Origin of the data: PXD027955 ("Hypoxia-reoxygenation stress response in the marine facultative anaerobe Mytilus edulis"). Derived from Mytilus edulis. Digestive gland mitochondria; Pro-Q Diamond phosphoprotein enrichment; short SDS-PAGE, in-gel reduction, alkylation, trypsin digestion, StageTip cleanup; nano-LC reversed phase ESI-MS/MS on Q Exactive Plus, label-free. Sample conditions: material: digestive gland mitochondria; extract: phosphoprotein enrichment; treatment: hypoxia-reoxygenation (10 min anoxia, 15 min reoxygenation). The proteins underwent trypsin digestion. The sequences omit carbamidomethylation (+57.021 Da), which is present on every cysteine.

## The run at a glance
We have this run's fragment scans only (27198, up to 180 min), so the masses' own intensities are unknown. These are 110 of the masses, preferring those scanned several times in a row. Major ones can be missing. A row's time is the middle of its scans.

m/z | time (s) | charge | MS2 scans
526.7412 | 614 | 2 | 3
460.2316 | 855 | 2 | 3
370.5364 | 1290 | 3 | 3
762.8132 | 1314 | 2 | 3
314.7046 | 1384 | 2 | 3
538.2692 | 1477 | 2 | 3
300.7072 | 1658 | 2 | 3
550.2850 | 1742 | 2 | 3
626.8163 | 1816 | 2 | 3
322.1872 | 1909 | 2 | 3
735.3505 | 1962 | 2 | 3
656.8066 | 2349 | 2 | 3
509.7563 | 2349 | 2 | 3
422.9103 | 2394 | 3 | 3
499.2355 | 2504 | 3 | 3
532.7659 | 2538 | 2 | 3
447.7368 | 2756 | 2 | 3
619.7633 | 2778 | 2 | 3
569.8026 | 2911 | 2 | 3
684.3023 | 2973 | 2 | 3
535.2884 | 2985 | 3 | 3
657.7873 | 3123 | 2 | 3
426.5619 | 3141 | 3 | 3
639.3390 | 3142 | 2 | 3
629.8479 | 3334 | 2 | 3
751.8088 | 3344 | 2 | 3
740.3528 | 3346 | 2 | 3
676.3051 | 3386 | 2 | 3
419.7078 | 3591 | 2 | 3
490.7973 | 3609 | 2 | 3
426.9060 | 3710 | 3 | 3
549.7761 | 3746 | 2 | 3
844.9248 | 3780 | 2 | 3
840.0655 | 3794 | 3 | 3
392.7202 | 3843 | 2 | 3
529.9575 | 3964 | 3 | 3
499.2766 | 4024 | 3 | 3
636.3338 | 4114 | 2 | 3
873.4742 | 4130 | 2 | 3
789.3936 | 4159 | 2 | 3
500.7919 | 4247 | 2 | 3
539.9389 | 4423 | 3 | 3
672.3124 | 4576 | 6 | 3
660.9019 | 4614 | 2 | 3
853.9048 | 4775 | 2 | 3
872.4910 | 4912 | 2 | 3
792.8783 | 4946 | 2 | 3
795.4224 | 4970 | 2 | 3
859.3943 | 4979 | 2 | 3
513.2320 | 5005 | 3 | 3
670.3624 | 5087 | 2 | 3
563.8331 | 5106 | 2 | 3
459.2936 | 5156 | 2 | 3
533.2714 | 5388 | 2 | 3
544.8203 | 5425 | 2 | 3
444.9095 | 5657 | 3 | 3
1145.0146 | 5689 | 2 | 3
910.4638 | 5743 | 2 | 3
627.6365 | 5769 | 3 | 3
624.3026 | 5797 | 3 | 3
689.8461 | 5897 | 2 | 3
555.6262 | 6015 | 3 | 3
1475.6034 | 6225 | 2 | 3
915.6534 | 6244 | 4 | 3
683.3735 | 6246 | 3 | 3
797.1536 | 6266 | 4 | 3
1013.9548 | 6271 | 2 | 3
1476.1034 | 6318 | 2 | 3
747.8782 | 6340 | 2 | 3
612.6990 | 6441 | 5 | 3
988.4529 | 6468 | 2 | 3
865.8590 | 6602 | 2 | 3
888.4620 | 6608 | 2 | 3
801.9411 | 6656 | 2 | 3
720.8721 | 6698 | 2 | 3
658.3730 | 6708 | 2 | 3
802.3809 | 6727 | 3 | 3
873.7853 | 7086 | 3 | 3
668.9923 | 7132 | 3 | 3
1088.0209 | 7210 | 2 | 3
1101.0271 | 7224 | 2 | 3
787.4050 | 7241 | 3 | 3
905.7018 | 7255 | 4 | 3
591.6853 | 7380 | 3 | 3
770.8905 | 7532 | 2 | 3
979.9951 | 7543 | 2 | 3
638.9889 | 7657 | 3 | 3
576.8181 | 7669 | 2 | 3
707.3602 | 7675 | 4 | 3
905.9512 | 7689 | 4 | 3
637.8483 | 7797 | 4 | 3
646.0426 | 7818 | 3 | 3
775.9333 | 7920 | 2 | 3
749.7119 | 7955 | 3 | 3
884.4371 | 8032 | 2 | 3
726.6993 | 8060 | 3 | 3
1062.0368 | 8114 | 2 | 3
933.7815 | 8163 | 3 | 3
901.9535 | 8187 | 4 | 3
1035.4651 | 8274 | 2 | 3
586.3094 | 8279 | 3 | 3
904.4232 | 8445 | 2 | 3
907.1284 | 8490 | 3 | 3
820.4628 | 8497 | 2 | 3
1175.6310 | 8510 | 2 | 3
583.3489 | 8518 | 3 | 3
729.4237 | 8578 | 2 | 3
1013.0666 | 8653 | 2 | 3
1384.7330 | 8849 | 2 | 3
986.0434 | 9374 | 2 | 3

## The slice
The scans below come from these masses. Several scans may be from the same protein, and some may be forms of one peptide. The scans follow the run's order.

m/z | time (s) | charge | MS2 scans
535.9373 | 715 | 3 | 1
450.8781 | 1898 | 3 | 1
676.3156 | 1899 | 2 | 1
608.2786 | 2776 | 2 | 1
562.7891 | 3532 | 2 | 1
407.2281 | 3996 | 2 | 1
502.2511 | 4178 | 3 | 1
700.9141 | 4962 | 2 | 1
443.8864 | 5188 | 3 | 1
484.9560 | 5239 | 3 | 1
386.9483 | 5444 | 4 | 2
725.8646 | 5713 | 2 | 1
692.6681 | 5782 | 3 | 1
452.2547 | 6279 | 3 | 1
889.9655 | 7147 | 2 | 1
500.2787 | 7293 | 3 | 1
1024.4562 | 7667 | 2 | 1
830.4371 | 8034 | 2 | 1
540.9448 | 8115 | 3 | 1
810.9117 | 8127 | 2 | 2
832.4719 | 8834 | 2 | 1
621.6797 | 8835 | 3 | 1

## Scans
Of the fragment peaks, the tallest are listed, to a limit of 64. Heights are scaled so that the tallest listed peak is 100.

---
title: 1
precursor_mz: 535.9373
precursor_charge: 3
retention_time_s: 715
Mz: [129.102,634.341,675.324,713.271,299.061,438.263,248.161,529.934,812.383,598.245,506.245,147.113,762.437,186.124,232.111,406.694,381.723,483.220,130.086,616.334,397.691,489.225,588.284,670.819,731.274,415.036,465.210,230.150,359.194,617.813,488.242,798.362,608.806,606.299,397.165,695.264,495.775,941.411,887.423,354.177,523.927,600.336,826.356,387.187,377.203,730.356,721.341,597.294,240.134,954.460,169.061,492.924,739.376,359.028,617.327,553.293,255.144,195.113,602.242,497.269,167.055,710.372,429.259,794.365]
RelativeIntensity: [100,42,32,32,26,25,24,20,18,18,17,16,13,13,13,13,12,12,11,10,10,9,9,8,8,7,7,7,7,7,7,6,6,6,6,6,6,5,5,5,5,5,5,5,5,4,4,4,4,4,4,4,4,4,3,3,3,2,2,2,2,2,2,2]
Peptide call: EGDAKWVLTGTWDK, probability 90%
Peak labels: y1-H2O 129.102 | prec-H2O 3+ 529.934 | y1 147.113 | b5-H2O 483.220 | y1-NH3 130.086 | y5-H2O 588.284 | y5 606.299 | y6 2+ 354.177 | b13 2+ 730.356 | b13-H2O 2+ 721.341 | b2-H2O 169.061 | y13 3+ 492.924 | y10 2+ 617.327 | y9 2+ 553.293 | y12 2+ 710.372

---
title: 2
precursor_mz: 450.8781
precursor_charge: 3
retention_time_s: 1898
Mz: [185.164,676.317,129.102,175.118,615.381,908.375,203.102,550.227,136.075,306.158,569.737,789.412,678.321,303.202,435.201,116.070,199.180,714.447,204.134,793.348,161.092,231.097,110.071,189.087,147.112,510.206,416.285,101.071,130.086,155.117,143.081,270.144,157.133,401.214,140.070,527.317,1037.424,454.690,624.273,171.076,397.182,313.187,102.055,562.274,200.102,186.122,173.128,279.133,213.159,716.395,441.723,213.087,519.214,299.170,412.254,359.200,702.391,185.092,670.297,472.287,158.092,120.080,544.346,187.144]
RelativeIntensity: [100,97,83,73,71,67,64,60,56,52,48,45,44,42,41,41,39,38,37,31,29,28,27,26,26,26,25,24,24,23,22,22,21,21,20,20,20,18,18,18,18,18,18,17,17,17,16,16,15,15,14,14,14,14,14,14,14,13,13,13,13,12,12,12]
Peptide call: VITEDDKDEMR, probability 99%
Peak labels: a2 185.164 | y1 175.118 | y7 908.375 | y4 550.227 | y2 306.158 | y9 2+ 569.737 | y5 678.321 | y3 435.201 | y6 793.348 | y8-H2O 2+ 510.206 | y8 1037.424 | y7 2+ 454.690 | y6 2+ 397.182 | E immonium 102.055 | b2 213.159 | y8 2+ 519.214 | y1-NH3 158.092

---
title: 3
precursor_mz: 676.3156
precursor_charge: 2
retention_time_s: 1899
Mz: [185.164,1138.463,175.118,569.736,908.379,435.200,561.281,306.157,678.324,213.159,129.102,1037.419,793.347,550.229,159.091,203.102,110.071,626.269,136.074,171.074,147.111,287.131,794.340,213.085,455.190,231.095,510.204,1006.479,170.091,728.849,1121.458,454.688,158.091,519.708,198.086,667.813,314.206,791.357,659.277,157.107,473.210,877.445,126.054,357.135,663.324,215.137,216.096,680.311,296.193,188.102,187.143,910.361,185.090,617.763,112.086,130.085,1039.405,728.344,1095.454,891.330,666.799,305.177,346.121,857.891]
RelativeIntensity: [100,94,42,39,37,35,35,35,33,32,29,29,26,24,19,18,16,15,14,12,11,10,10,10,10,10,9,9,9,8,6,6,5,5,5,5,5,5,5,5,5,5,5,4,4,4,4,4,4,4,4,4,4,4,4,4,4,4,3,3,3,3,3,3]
Peptide call: VITEDDKDEMR as its M+1 isotope, probability 99%
Peak labels: a2 185.164 | y9 1138.463 | y1 175.118 | y9 2+ 569.736 | y7 908.379 | y3 435.200 | y2 306.157 | y5 678.324 | b2 213.159 | y8 1037.419 | y6 793.347 | y4 550.229 | int. TE-CO 203.102 | y10 2+ 626.269 | int. TE-H2O 213.085 | y7 2+ 13C 455.190 | int. TE 231.095 | y8-H2O 2+ 510.204 | y7 2+ 454.688 | y1-NH3 158.091 | b3 314.206 | y1-H2O 157.107 | int. IT 215.137 | b3-H2O 296.193 | int. IT-CO 187.143 | y10-NH3 2+ 617.763 | R-NH3 immonium 112.086 | prec-H2O 2+ 666.799 | int. TED 346.121

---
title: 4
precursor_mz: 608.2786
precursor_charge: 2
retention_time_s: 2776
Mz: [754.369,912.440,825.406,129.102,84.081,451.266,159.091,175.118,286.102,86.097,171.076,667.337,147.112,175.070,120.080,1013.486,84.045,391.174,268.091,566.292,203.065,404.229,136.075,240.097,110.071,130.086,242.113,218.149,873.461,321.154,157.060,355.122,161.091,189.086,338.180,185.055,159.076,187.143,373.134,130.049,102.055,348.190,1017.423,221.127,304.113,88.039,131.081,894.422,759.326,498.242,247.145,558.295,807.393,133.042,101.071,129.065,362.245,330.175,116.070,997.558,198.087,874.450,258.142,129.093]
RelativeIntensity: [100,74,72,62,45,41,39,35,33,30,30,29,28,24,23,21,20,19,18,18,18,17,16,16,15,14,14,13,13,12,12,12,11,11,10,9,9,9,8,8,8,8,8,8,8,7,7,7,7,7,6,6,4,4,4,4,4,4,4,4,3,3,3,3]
Peptide call: DSTSASTDIYR, probability 99%
Peak labels: y6 754.369 | y8 912.440 | y7 825.406 | y3 451.266 | y1 175.118 | b3-H2O 286.102 | L/I immonium 86.097 | int. ST-H2O 171.076 | y5 667.337 | a2 175.070 | y9 1013.486 | y4 566.292 | b2 203.065 | Y immonium 136.075 | y2-NH3 321.154 | int. ST-CO 161.091 | int. ST 189.086 | y2 338.180 | b2-H2O 185.055 | int. SA 159.076 | b4-H2O 373.134 | b3 304.113 | a1 88.039 | int. SA-CO 131.081 | y8-H2O 894.422 | y9-H2O 2+ 498.242 | y7-H2O 807.393

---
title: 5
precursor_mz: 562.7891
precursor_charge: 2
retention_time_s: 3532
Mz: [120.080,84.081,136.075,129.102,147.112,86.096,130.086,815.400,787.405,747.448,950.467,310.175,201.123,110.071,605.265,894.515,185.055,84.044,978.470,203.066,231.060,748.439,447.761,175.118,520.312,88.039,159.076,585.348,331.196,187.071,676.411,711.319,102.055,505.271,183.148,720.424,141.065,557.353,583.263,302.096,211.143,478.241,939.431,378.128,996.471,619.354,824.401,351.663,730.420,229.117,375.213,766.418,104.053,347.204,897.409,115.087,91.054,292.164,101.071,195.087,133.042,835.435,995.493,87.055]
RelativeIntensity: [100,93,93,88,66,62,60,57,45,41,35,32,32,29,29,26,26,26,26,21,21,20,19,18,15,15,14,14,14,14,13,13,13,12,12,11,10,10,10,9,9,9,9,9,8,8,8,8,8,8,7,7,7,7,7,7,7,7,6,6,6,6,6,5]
Peptide call: DDFARPLYK, probability 99%
Peak labels: F immonium 120.080 | K-NH3 immonium 84.081 | Y immonium 136.075 | y1-H2O 129.102 | y1 147.112 | L/I immonium 86.096 | y1-NH3 130.086 | b7 815.400 | a7 787.405 | y6 747.448 | a8 950.467 | y2 310.175 | b5 605.265 | y7 894.515 | b8 978.470 | a2 203.066 | b2 231.060 | y7 2+ 447.761 | y4 520.312 | a1 88.039 | y5 676.411 | y8 2+ 505.271 | int. PL-CO 183.148 | int. PL 211.143 | b3 378.128 | b6 2+ 351.663 | y6-NH3 730.420 | int. FAR 375.213 | y2-H2O 292.164

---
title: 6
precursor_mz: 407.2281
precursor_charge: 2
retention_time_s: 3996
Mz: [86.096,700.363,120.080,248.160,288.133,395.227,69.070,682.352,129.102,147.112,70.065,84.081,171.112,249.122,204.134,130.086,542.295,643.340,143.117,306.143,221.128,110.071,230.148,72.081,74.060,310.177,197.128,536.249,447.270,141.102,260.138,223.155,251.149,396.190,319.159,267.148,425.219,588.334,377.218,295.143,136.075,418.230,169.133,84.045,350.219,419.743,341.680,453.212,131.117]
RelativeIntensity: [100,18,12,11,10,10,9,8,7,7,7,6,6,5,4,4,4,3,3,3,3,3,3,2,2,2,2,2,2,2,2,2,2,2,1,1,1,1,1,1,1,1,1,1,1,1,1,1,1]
Peptide call: IGTFFTK, probability 99%
Peak labels: L/I immonium 86.096 | y6 700.363 | F immonium 120.080 | y2 248.160 | int. GTF-H2O 288.133 | y3 395.227 | y6-H2O 682.352 | y1-H2O 129.102 | y1 147.112 | K-NH3 immonium 84.081 | b2 171.112 | int. TF 249.122 | y1-NH3 130.086 | y4 542.295 | y5 643.340 | a2 143.117 | int. GTF 306.143 | int. TF-CO 221.128 | y2-H2O 230.148 | T immonium 74.060 | int. TFF 396.190 | int. FF-CO 267.148 | y3-H2O 377.218 | int. FF 295.143 | y6-H2O 2+ 341.680 | int. GTFF 453.212

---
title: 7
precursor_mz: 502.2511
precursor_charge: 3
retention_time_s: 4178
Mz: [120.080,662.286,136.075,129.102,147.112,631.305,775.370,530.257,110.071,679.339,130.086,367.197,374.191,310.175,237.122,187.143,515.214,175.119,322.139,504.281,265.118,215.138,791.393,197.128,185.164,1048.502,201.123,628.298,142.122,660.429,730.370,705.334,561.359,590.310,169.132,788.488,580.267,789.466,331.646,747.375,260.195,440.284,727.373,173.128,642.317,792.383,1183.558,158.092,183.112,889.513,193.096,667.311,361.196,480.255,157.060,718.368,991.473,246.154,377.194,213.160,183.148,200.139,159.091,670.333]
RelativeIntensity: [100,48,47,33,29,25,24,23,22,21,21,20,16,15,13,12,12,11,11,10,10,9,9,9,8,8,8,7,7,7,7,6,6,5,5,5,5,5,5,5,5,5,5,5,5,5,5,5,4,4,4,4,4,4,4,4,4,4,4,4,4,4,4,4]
Peptide call: unknown

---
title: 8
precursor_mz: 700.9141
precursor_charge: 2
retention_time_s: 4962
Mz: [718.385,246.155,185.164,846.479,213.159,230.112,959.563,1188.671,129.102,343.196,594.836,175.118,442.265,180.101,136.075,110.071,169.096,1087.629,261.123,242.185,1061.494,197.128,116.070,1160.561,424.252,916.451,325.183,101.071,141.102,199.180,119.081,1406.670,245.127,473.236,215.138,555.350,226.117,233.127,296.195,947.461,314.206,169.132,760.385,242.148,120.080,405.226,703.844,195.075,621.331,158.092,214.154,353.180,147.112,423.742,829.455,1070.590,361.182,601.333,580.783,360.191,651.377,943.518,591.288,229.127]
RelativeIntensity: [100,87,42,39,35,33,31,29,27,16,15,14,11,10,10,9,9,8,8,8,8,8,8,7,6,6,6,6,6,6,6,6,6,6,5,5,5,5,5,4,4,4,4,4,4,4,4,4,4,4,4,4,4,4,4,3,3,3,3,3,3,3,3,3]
Peptide call: VITQLKPFLDAR, probability 99%
Peak labels: y6 718.385 | y2 246.155 | a2 185.164 | y7 846.479 | b2 213.159 | int. TQ 230.112 | y8 959.563 | y10 1188.671 | int. ITQ 343.196 | y10 2+ 594.836 | y1 175.118 | b4 442.265 | y9 1087.629 | int. LK 242.185 | int. IT-H2O 197.128 | b4-H2O 424.252 | int. ITQ-H2O 325.183 | Q immonium 101.071 | int. PF 245.127 | int. PFLD 473.236 | int. IT 215.138 | b5 555.350 | b3-H2O 296.195 | b3 314.206 | int. QL 242.148 | F immonium 120.080 | y5 621.331 | y1-NH3 158.092 | int. QL-CO 214.154 | y7 2+ 423.742 | y7-NH3 829.455 | y9-NH3 1070.590 | y3 361.182 | y11 2+ 651.377 | y2-NH3 229.127

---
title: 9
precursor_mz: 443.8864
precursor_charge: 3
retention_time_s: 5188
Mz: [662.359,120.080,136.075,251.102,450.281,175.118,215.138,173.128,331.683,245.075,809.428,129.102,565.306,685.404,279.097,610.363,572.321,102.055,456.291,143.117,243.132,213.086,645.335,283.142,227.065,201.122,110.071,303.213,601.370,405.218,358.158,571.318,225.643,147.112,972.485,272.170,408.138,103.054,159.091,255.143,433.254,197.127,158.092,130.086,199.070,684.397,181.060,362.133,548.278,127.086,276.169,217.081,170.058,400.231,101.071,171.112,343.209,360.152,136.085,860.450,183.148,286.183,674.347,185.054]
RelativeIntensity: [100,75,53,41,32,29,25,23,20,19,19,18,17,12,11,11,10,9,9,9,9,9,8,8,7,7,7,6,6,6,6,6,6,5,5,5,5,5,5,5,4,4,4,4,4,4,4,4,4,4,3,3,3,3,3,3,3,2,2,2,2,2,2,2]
Peptide call: LEDYFPDFKR, probability 99%
Peak labels: y5 662.359 | F immonium 120.080 | Y immonium 136.075 | int. DY-CO 251.102 | y3 450.281 | y1 175.118 | a2 215.138 | y5 2+ 331.683 | int. ED 245.075 | y6 809.428 | y4 565.306 | int. DY 279.097 | E immonium 102.055 | b2 243.132 | int. PD 213.086 | y5-NH3 645.335 | int. ED-H2O 227.065 | y2 303.213 | y6 2+ 405.218 | b3 358.158 | y3 2+ 225.643 | y7 972.485 | int. EDY 408.138 | y3-NH3 433.254 | y1-NH3 158.092 | y4-NH3 548.278 | int. FK 276.169 | int. ED-CO 217.081 | int. FPD 360.152 | y2-NH3 286.183

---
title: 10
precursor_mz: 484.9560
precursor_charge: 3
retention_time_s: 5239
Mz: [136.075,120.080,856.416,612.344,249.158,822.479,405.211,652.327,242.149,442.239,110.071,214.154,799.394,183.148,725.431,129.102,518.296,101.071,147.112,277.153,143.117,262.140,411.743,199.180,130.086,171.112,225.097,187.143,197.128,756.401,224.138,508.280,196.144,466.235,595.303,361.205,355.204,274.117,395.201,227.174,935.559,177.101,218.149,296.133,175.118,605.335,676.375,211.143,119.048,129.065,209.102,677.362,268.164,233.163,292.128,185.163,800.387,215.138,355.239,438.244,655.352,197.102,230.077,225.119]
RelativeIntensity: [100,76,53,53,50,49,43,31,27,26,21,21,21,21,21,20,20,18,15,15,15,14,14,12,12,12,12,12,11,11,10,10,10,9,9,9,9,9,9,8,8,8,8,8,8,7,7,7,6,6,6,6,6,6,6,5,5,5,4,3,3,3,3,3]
Peptide call: YLQIIPLGISHAK, probability 99%
Peak labels: Y immonium 136.075 | y6 612.344 | a2 249.158 | y8 822.479 | b3 405.211 | int. LQ 242.149 | y4 442.239 | H immonium 110.071 | int. LQ-CO 214.154 | int. IP-CO 183.148 | y7 725.431 | y1-H2O 129.102 | b4 518.296 | Q immonium 101.071 | y1 147.112 | b2 277.153 | y8 2+ 411.743 | int. II-CO 199.180 | y1-NH3 130.086 | int. SH 225.097 | y3 355.204 | int. GISH 395.201 | int. II 227.174 | y9 935.559 | y2 218.149 | int. SHA 296.133 | int. PLGISH 605.335 | int. IP 211.143 | int. HA 209.102 | int. PLG 268.164 | int. SH-CO 197.102
Likely co-fragmented peptide: LGFGSFVDK, 2+, precursor 485.25. Ions: b2 171.112 | y2 262.140 | y3 361.205 | y5 595.303 | y6 652.327 | y7 799.394 | y8 856.416

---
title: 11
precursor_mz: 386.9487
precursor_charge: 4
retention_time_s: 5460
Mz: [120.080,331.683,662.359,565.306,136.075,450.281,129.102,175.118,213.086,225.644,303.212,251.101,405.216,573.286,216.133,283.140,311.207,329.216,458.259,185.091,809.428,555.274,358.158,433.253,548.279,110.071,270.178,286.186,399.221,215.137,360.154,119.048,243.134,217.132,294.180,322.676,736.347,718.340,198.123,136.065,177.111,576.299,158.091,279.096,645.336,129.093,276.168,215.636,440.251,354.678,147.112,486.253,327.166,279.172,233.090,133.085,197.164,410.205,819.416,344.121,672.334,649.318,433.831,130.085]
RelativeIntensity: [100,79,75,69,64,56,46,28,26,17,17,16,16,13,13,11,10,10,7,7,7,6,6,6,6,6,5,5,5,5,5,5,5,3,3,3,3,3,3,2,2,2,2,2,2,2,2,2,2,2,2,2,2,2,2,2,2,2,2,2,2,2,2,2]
Relative to scan 9, this peptide measures about 215.13 Da heavier. Recurring here: scan 9's y2, y3, y3 2+, y4, y5, y5 2+, y6 and y6 2+. Moved by the same mass: scan 9's b2 to 458.259 (b4 here), b3 to 573.286 (b5 here).
Peptide call: SKLEDYFPDFKR, probability 98%
Peak labels: F immonium 120.080 | y5 2+ 331.683 | y5 662.359 | y4 565.306 | Y immonium 136.075 | y3 450.281 | y1 175.118 | int. PD 213.086 | y3 2+ 225.644 | y2 303.212 | int. DY-CO 251.101 | y6 2+ 405.216 | b5 573.286 | b2 216.133 | b3-H2O 311.207 | b3 329.216 | b4 458.259 | int. PD-CO 185.091 | y6 809.428 | b5-H2O 555.274 | int. LED 358.158 | y3-NH3 433.253 | y4-NH3 548.279 | y2-NH3 286.186 | int. LE-CO 215.137 | int. FPD 360.154 | int. LE 243.134 | y3-NH3 2+ 217.132 | y5-H2O 2+ 322.676 | b6 736.347 | b6-H2O 718.340 | b2-H2O 198.123 | y1-NH3 158.091 | int. DY 279.096 | y5-NH3 645.336 | int. FK 276.168 | b4-H2O 440.251 | int. KLED 486.253

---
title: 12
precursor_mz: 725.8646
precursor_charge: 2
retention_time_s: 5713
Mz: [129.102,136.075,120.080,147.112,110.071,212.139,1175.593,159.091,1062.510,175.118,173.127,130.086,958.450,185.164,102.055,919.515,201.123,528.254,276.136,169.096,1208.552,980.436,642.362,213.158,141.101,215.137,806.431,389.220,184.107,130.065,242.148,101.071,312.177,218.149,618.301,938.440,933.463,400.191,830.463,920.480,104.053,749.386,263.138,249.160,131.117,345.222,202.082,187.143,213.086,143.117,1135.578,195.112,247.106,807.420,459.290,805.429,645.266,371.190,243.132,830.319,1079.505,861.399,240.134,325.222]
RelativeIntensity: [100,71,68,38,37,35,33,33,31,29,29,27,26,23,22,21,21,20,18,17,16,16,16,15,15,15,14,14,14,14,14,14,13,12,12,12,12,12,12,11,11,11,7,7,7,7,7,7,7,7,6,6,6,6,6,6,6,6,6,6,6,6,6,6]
Peptide call: M(ox)KLEDMVEQLAK, probability 99%
Peak labels: y1-H2O 129.102 | y1 147.112 | b2-CH4SO 212.139 | y10 1175.593 | y9 1062.510 | y1-NH3 130.086 | E immonium 102.055 | y2-NH3 201.123 | b2 276.136 | b3 389.220 | Q immonium 101.071 | y2 218.149 | y8 933.463 | M immonium 104.053 | y4 459.290 | b3-CH4SO 325.222

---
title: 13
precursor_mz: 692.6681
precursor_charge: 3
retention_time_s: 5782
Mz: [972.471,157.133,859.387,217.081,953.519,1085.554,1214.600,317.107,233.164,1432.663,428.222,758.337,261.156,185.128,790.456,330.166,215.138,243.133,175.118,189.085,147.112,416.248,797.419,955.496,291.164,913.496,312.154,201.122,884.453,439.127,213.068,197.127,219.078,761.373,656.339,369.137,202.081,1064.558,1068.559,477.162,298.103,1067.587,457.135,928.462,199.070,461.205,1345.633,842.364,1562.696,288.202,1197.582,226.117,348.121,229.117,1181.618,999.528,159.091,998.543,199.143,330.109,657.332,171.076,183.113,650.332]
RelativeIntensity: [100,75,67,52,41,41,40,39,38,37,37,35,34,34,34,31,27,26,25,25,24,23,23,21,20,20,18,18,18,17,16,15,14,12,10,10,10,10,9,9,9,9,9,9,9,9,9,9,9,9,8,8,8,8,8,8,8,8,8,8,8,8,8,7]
Peptide call: ALSELESMEILTNSEHGSK as its M+1 isotope, probability 99%
Peak labels: y9 972.471 | a2 157.133 | y8 859.387 | y10 1085.554 | y11 1214.600 | y13 1432.663 | y4 428.222 | y7 758.337 | b2 185.128 | int. LSE 330.166 | y1 147.112 | y3 291.164 | int. LSE-H2O 312.154 | int. ESME 477.162 | int. LESM 461.205 | y12 1345.633 | y8-NH3 842.364 | int. ESM 348.121 | int. ESM-H2O 330.109

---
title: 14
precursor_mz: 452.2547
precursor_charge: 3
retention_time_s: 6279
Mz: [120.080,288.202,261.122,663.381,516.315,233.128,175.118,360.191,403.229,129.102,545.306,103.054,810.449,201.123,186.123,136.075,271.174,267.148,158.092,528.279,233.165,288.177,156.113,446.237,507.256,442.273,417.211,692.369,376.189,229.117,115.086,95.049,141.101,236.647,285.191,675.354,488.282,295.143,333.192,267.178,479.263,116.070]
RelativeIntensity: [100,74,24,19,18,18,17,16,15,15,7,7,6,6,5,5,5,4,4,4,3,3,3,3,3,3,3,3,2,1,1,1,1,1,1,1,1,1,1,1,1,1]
Peptide call: GKPYVFFLDIR, probability 98%
Peak labels: F immonium 120.080 | y2 288.202 | int. PY 261.122 | y5 663.381 | y4 516.315 | int. PY-CO 233.128 | y1 175.118 | int. PYV 360.191 | y3 403.229 | b5 545.306 | y6 810.449 | int. LD-CO 201.123 | b2 186.123 | Y immonium 136.075 | y2-NH3 271.174 | int. FF-CO 267.148 | y1-NH3 158.092 | b5-NH3 528.279 | b4 446.237 | int. PYVF 507.256 | b6 692.369 | int. LD 229.117 | b6-NH3 675.354 | int. KPYV 488.282 | int. FF 295.143

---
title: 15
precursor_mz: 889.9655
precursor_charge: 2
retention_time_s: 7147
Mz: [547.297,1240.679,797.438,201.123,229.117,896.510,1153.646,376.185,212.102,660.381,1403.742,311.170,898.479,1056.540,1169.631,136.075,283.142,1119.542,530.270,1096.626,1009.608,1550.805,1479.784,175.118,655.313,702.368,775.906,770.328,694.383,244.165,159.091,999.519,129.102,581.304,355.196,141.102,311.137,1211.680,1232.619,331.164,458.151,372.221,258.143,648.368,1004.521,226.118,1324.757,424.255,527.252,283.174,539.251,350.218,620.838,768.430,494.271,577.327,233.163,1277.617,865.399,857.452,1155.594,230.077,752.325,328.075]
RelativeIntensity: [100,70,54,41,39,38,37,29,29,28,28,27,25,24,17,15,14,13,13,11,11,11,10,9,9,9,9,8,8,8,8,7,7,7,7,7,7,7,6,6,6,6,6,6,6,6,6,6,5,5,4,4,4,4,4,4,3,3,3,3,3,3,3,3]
Peptide call: DIFYSGSIVHIPQFR, probability 99%
Peak labels: y4 547.297 | y11 1240.679 | y6 797.438 | a2 201.123 | b2 229.117 | y7 896.510 | y10 1153.646 | b3 376.185 | y5 660.381 | y12 1403.742 | Y immonium 136.075 | int. FY-CO 283.142 | b10 1119.542 | y4-NH3 530.270 | y9 1096.626 | y8 1009.608 | y13 1550.805 | y1 175.118 | y12 2+ 702.368 | y13 2+ 775.906 | b7 770.328 | int. FY 311.137 | b11 1232.619 | int. GSI 258.143 | int. PQ 226.118 | b4 539.251 | int. IVH 350.218 | y11 2+ 620.838 | y10 2+ 577.327 | b8-H2O 865.399 | b7-H2O 752.325

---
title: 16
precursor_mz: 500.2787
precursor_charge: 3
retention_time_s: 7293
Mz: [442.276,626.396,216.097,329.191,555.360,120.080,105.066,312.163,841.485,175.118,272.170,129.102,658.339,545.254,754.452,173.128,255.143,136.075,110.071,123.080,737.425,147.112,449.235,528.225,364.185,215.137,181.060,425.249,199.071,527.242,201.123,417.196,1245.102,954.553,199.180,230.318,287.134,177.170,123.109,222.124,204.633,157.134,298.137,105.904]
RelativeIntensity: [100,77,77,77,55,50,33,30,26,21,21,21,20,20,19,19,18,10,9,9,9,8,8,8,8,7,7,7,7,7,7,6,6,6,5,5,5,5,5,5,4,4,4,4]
Peptide call: SQITDISQALLGPR, probability 99%
Peak labels: y4 442.276 | y6 626.396 | b2 216.097 | y3 329.191 | y5 555.360 | y3-NH3 312.163 | y8 841.485 | y1 175.118 | y2 272.170 | b6 658.339 | b5 545.254 | y7 754.452 | int. IS-CO 173.128 | y2-NH3 255.143 | y7-NH3 737.425 | b5-NH3 528.225 | int. IT 215.137 | y4-NH3 425.249 | b2-NH3 199.071 | b5-H2O 527.242 | int. IS 201.123 | int. TDIS 417.196 | int. SQA 287.134

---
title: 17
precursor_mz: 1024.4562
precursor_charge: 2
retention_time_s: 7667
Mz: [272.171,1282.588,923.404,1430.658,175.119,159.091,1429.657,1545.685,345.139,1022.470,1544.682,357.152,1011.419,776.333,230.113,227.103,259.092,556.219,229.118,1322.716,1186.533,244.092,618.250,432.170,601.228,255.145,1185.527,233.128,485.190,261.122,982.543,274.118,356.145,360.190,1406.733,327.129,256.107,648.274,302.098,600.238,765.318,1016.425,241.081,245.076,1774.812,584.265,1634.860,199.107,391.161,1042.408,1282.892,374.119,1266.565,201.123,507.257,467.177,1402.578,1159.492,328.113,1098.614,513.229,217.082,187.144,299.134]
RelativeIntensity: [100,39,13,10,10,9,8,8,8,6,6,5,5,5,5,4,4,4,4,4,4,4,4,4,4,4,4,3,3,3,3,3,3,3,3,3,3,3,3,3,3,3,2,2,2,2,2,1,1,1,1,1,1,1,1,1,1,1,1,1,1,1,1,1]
Peptide call: WSTQYFPDVFECTDPR, probability 90%
Peak labels: y2 272.171 | y1 175.119 | W immonium 159.091 | b3-H2O 357.152 | y2-NH3 255.145 | b2 274.118 | b2-H2O 256.107 | y5 648.274

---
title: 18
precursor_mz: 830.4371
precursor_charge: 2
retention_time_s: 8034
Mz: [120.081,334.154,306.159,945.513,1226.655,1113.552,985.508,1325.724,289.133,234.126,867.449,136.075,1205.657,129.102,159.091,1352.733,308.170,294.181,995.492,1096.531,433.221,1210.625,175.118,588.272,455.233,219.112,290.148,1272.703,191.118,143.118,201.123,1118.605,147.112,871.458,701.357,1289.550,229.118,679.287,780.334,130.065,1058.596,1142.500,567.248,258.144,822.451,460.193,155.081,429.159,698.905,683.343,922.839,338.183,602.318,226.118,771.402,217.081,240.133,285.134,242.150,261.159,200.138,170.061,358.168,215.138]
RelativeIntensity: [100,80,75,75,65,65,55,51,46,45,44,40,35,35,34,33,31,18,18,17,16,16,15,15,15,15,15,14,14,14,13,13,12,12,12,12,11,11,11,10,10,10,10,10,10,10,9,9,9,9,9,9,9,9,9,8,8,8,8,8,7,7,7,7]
Peptide call: WFVLQNGLLSYYR as its M+1 isotope, probability 99%
Peak labels: F immonium 120.081 | b2 334.154 | a2 306.159 | y10 1226.655 | y9 1113.552 | y8 985.508 | y11 1325.724 | Y immonium 136.075 | W immonium 159.091 | y9-NH3 1096.531 | b3 433.221 | y1 175.118 | y4 588.272 | int. LS 201.123 | y7 871.458 | y5 701.357 | y5-H2O 683.343 | y2 338.183 | int. LQ 242.150

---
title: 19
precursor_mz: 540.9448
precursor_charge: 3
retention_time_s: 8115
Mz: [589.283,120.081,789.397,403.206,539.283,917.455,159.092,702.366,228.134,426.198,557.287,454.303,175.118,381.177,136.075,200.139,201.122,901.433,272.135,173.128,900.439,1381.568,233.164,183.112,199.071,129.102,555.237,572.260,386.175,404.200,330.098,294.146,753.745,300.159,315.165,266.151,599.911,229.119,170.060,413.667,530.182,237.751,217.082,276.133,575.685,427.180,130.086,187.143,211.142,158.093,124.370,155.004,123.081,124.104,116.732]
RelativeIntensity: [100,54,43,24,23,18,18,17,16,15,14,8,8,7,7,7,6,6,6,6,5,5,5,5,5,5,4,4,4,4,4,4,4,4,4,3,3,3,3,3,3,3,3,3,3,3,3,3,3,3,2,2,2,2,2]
Peptide call: ESLNLFQSIWNNR, probability 99%
Peak labels: y4 589.283 | F immonium 120.081 | y6 789.397 | y3 403.206 | b5-H2O 539.283 | y7 917.455 | W immonium 159.092 | y5 702.366 | int. LN 228.134 | b4-H2O 426.198 | b5 557.287 | y1 175.118 | int. LN-CO 200.139 | int. SL 201.122 | b8-H2O 901.433 | y2-NH3 272.135 | int. SL-CO 173.128 | y7-NH3 900.439 | int. SL-H2O 183.112 | b2-H2O 199.071 | y4-NH3 572.260 | y3-NH3 386.175 | int. SLN 315.165 | b2 217.082 | int. FQ 276.133 | b4-NH3 427.180 | y1-NH3 158.093

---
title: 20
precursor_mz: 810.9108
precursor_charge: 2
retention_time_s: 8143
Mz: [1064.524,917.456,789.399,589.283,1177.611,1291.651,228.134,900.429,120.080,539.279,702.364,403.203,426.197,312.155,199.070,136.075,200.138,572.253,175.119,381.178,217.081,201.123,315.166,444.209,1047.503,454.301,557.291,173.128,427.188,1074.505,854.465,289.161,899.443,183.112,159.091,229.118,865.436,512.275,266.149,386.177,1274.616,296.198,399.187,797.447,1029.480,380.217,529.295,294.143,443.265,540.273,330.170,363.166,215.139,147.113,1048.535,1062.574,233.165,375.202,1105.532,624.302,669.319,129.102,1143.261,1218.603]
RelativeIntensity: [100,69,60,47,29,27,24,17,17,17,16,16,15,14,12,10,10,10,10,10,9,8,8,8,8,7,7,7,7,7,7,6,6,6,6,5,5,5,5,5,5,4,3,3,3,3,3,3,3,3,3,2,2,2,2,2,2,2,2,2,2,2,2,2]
Same neutral mass as scan 19, at another charge and at about the same time. The peaks in common include that scan's b2, b5, y1, y3, y4, y5, y6 and y7.
Peptide call: ESLNLFQSIWNNR, probability 99%
Peak labels: y8 1064.524 | y7 917.456 | y6 789.399 | y4 589.283 | y9 1177.611 | y10 1291.651 | int. LN 228.134 | y7-NH3 900.429 | F immonium 120.080 | b5-H2O 539.279 | y5 702.364 | y3 403.203 | b4-H2O 426.197 | b3-H2O 312.155 | b2-H2O 199.070 | int. LN-CO 200.138 | y4-NH3 572.253 | y1 175.119 | b2 217.081 | int. SL 201.123 | int. SLN 315.166 | b4 444.209 | y8-NH3 1047.503 | b5 557.291 | int. SL-CO 173.128 | y2 289.161 | y7-H2O 899.443 | int. SL-H2O 183.112 | W immonium 159.091 | y3-NH3 386.177 | y10-NH3 1274.616 | a5 529.295 | int. FQS 363.166 | int. NLF 375.202 | b10 1218.603

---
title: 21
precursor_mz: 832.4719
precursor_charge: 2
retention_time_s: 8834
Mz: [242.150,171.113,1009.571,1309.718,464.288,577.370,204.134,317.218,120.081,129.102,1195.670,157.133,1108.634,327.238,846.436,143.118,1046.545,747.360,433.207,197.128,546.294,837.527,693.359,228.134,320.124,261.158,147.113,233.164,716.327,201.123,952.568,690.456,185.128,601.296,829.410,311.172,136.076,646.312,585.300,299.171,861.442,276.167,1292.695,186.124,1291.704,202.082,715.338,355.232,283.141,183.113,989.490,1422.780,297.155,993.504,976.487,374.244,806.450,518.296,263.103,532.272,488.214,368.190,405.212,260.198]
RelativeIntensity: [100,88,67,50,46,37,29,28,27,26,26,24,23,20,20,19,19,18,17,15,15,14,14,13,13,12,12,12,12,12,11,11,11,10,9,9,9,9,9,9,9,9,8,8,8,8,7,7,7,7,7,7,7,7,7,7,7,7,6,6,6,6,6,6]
Peptide call: VAAINSVGDFILFLGK, probability 99%
Peak labels: b3 242.150 | b2 171.113 | y9 1009.571 | y12 1309.718 | y4 464.288 | y5 577.370 | y2 204.134 | y3 317.218 | F immonium 120.081 | y1-H2O 129.102 | y11 1195.670 | int. AI-CO 157.133 | y10 1108.634 | a4 327.238 | a2 143.118 | int. GDFI 433.207 | y7 837.527 | int. IN 228.134 | int. GDF 320.124 | int. FI 261.158 | y1 147.113 | int. FI-CO 233.164 | y6 690.456 | int. AI 185.128 | int. AIN 299.171 | y12-NH3 1292.695 | y2-H2O 186.124 | y12-H2O 1291.704 | int. NS 202.082 | b4 355.232 | int. FIL 374.244 | int. DF 263.103

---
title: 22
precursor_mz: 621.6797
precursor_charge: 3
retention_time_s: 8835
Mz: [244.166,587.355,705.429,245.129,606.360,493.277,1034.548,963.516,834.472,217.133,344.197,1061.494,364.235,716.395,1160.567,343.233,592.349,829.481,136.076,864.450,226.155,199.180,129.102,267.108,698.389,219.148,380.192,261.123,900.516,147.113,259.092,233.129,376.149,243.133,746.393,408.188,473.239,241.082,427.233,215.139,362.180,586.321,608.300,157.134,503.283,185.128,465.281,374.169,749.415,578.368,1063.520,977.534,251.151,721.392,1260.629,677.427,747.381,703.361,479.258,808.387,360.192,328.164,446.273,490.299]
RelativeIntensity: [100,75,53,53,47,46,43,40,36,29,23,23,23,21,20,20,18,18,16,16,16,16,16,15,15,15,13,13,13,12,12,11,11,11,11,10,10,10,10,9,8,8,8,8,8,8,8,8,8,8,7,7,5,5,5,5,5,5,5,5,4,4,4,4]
Peptide call: LLHELVEEALEPFVPK, probability 99%
Peak labels: y2 244.166 | y5 587.355 | b6 705.429 | int. PF 245.129 | b5 606.360 | b4 493.277 | b9 1034.548 | b8 963.516 | b7 834.472 | int. PF-CO 217.133 | int. PFV 344.197 | b3 364.235 | y6 716.395 | y3 343.233 | y7 829.481 | y2-H2O 226.155 | a2 199.180 | y1-H2O 129.102 | int. HE 267.108 | y6-H2O 698.389 | int. LHE 380.192 | y8 900.516 | y1 147.113 | int. EE 259.092 | int. EL 243.133 | int. EPFV 473.239 | int. EE-H2O 241.082 | int. EL-CO 215.139 | int. LHE-H2O 362.180 | int. AL-CO 157.134 | int. AL 185.128 | a4 465.281 | int. EPF 374.169 | a5 578.368 | int. LH 251.151 | int. HELV 479.258 | y4 490.299

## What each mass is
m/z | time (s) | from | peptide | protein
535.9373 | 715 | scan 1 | EGDAKWVLTGTWDK | Oxysterol-binding protein (A0A8S3SNY9)
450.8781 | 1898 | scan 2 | VITEDDKDEMR | Major facilitator superfamily (MFS) profile domain-containing protein (A0A8S3QGH7)
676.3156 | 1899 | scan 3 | VITEDDKDEMR as its M+1 isotope | Major facilitator superfamily (MFS) profile domain-containing protein (A0A8S3QGH7)
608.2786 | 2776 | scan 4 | DSTSASTDIYR | Beta-glucuronidase (A0A8S3RL32)
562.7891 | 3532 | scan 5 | DDFARPLYK | Major facilitator superfamily (MFS) profile domain-containing protein (A0A8S3QGH7)
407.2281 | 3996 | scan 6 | IGTFFTK | glutamate-5-semialdehyde dehydrogenase (A0A8S3SSL5)
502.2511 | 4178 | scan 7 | unassigned | -
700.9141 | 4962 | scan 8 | VITQLKPFLDAR | COL6A (A0A8S3UXN4)
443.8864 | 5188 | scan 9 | LEDYFPDFKR | Guanine nucleotide-binding protein G(s) subunit alpha (A0A8S3PU17)
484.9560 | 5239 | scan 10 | YLQIIPLGISHAK | Oxysterol-binding protein (A0A8S3SNY9)
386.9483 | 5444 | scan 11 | SKLEDYFPDFKR | Guanine nucleotide-binding protein G(s) subunit alpha (A0A8S3PU17)
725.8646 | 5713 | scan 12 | M(ox)KLEDMVEQLAK | Oxysterol-binding protein (A0A8S3SNY9)
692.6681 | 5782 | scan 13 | ALSELESMEILTNSEHGSK as its M+1 isotope | Oxysterol-binding protein (A0A8S3SNY9)
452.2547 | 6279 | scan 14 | GKPYVFFLDIR | Choline transporter-like protein (A0A8S3TC62)
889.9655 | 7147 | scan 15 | DIFYSGSIVHIPQFR | Major facilitator superfamily (MFS) profile domain-containing protein (A0A8S3QGH7)
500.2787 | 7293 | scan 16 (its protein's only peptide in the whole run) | SQITDISQALLGPR | RING-type E3 ubiquitin transferase (A0A8S3VEH5) (rests on one peptide)
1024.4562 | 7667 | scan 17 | WSTQYFPDVFECTDPR | COL6A (A0A8S3UXN4)
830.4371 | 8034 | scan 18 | WFVLQNGLLSYYR as its M+1 isotope | Oxysterol-binding protein (A0A8S3SNY9)
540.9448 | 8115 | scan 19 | ESLNLFQSIWNNR | Guanine nucleotide-binding protein G(s) subunit alpha (A0A8S3PU17)
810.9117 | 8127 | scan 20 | ESLNLFQSIWNNR | Guanine nucleotide-binding protein G(s) subunit alpha (A0A8S3PU17)
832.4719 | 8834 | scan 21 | VAAINSVGDFILFLGK | Choline transporter-like protein (A0A8S3TC62)
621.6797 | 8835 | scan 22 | LLHELVEEALEPFVPK | glutamate-5-semialdehyde dehydrogenase (A0A8S3SSL5)

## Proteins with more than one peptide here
- Scans 1, 10, 12, 13 and 18: 5 peptides of Oxysterol-binding protein (MEDL_33886, A0A8S3SNY9). These scans cover residues 30-42, 156-174, 222-233, 520-532 and 602-615 of its 771 residues.
- Scans 2, 3, 5 and 15: 3 peptides of Major facilitator superfamily (MFS) profile domain-containing protein (MEDL_10382, A0A8S3QGH7). These scans cover residues 107-117, 291-299 and 301-315 of its 576 residues.
- Scans 6 and 22: 2 peptides of glutamate-5-semialdehyde dehydrogenase (MEDL_37735, A0A8S3SSL5). These scans cover residues 86-92 and 252-267 of its 534 residues.
- Scans 8 and 17: 2 peptides of COL6A (MEDL_61672, A0A8S3UXN4). These scans cover residues 341-356 and 422-433 of its 2657 residues.
- Scans 9, 11, 19 and 20: 3 peptides of Guanine nucleotide-binding protein G(s) subunit alpha (MEDL_2858, A0A8S3PU17). These scans cover residues 48-60 and 86-97 of its 174 residues.
- Scans 14 and 21: 2 peptides of Choline transporter-like protein (MEDL_39731, A0A8S3TC62). These scans cover residues 93-103 and 525-540 of its 654 residues.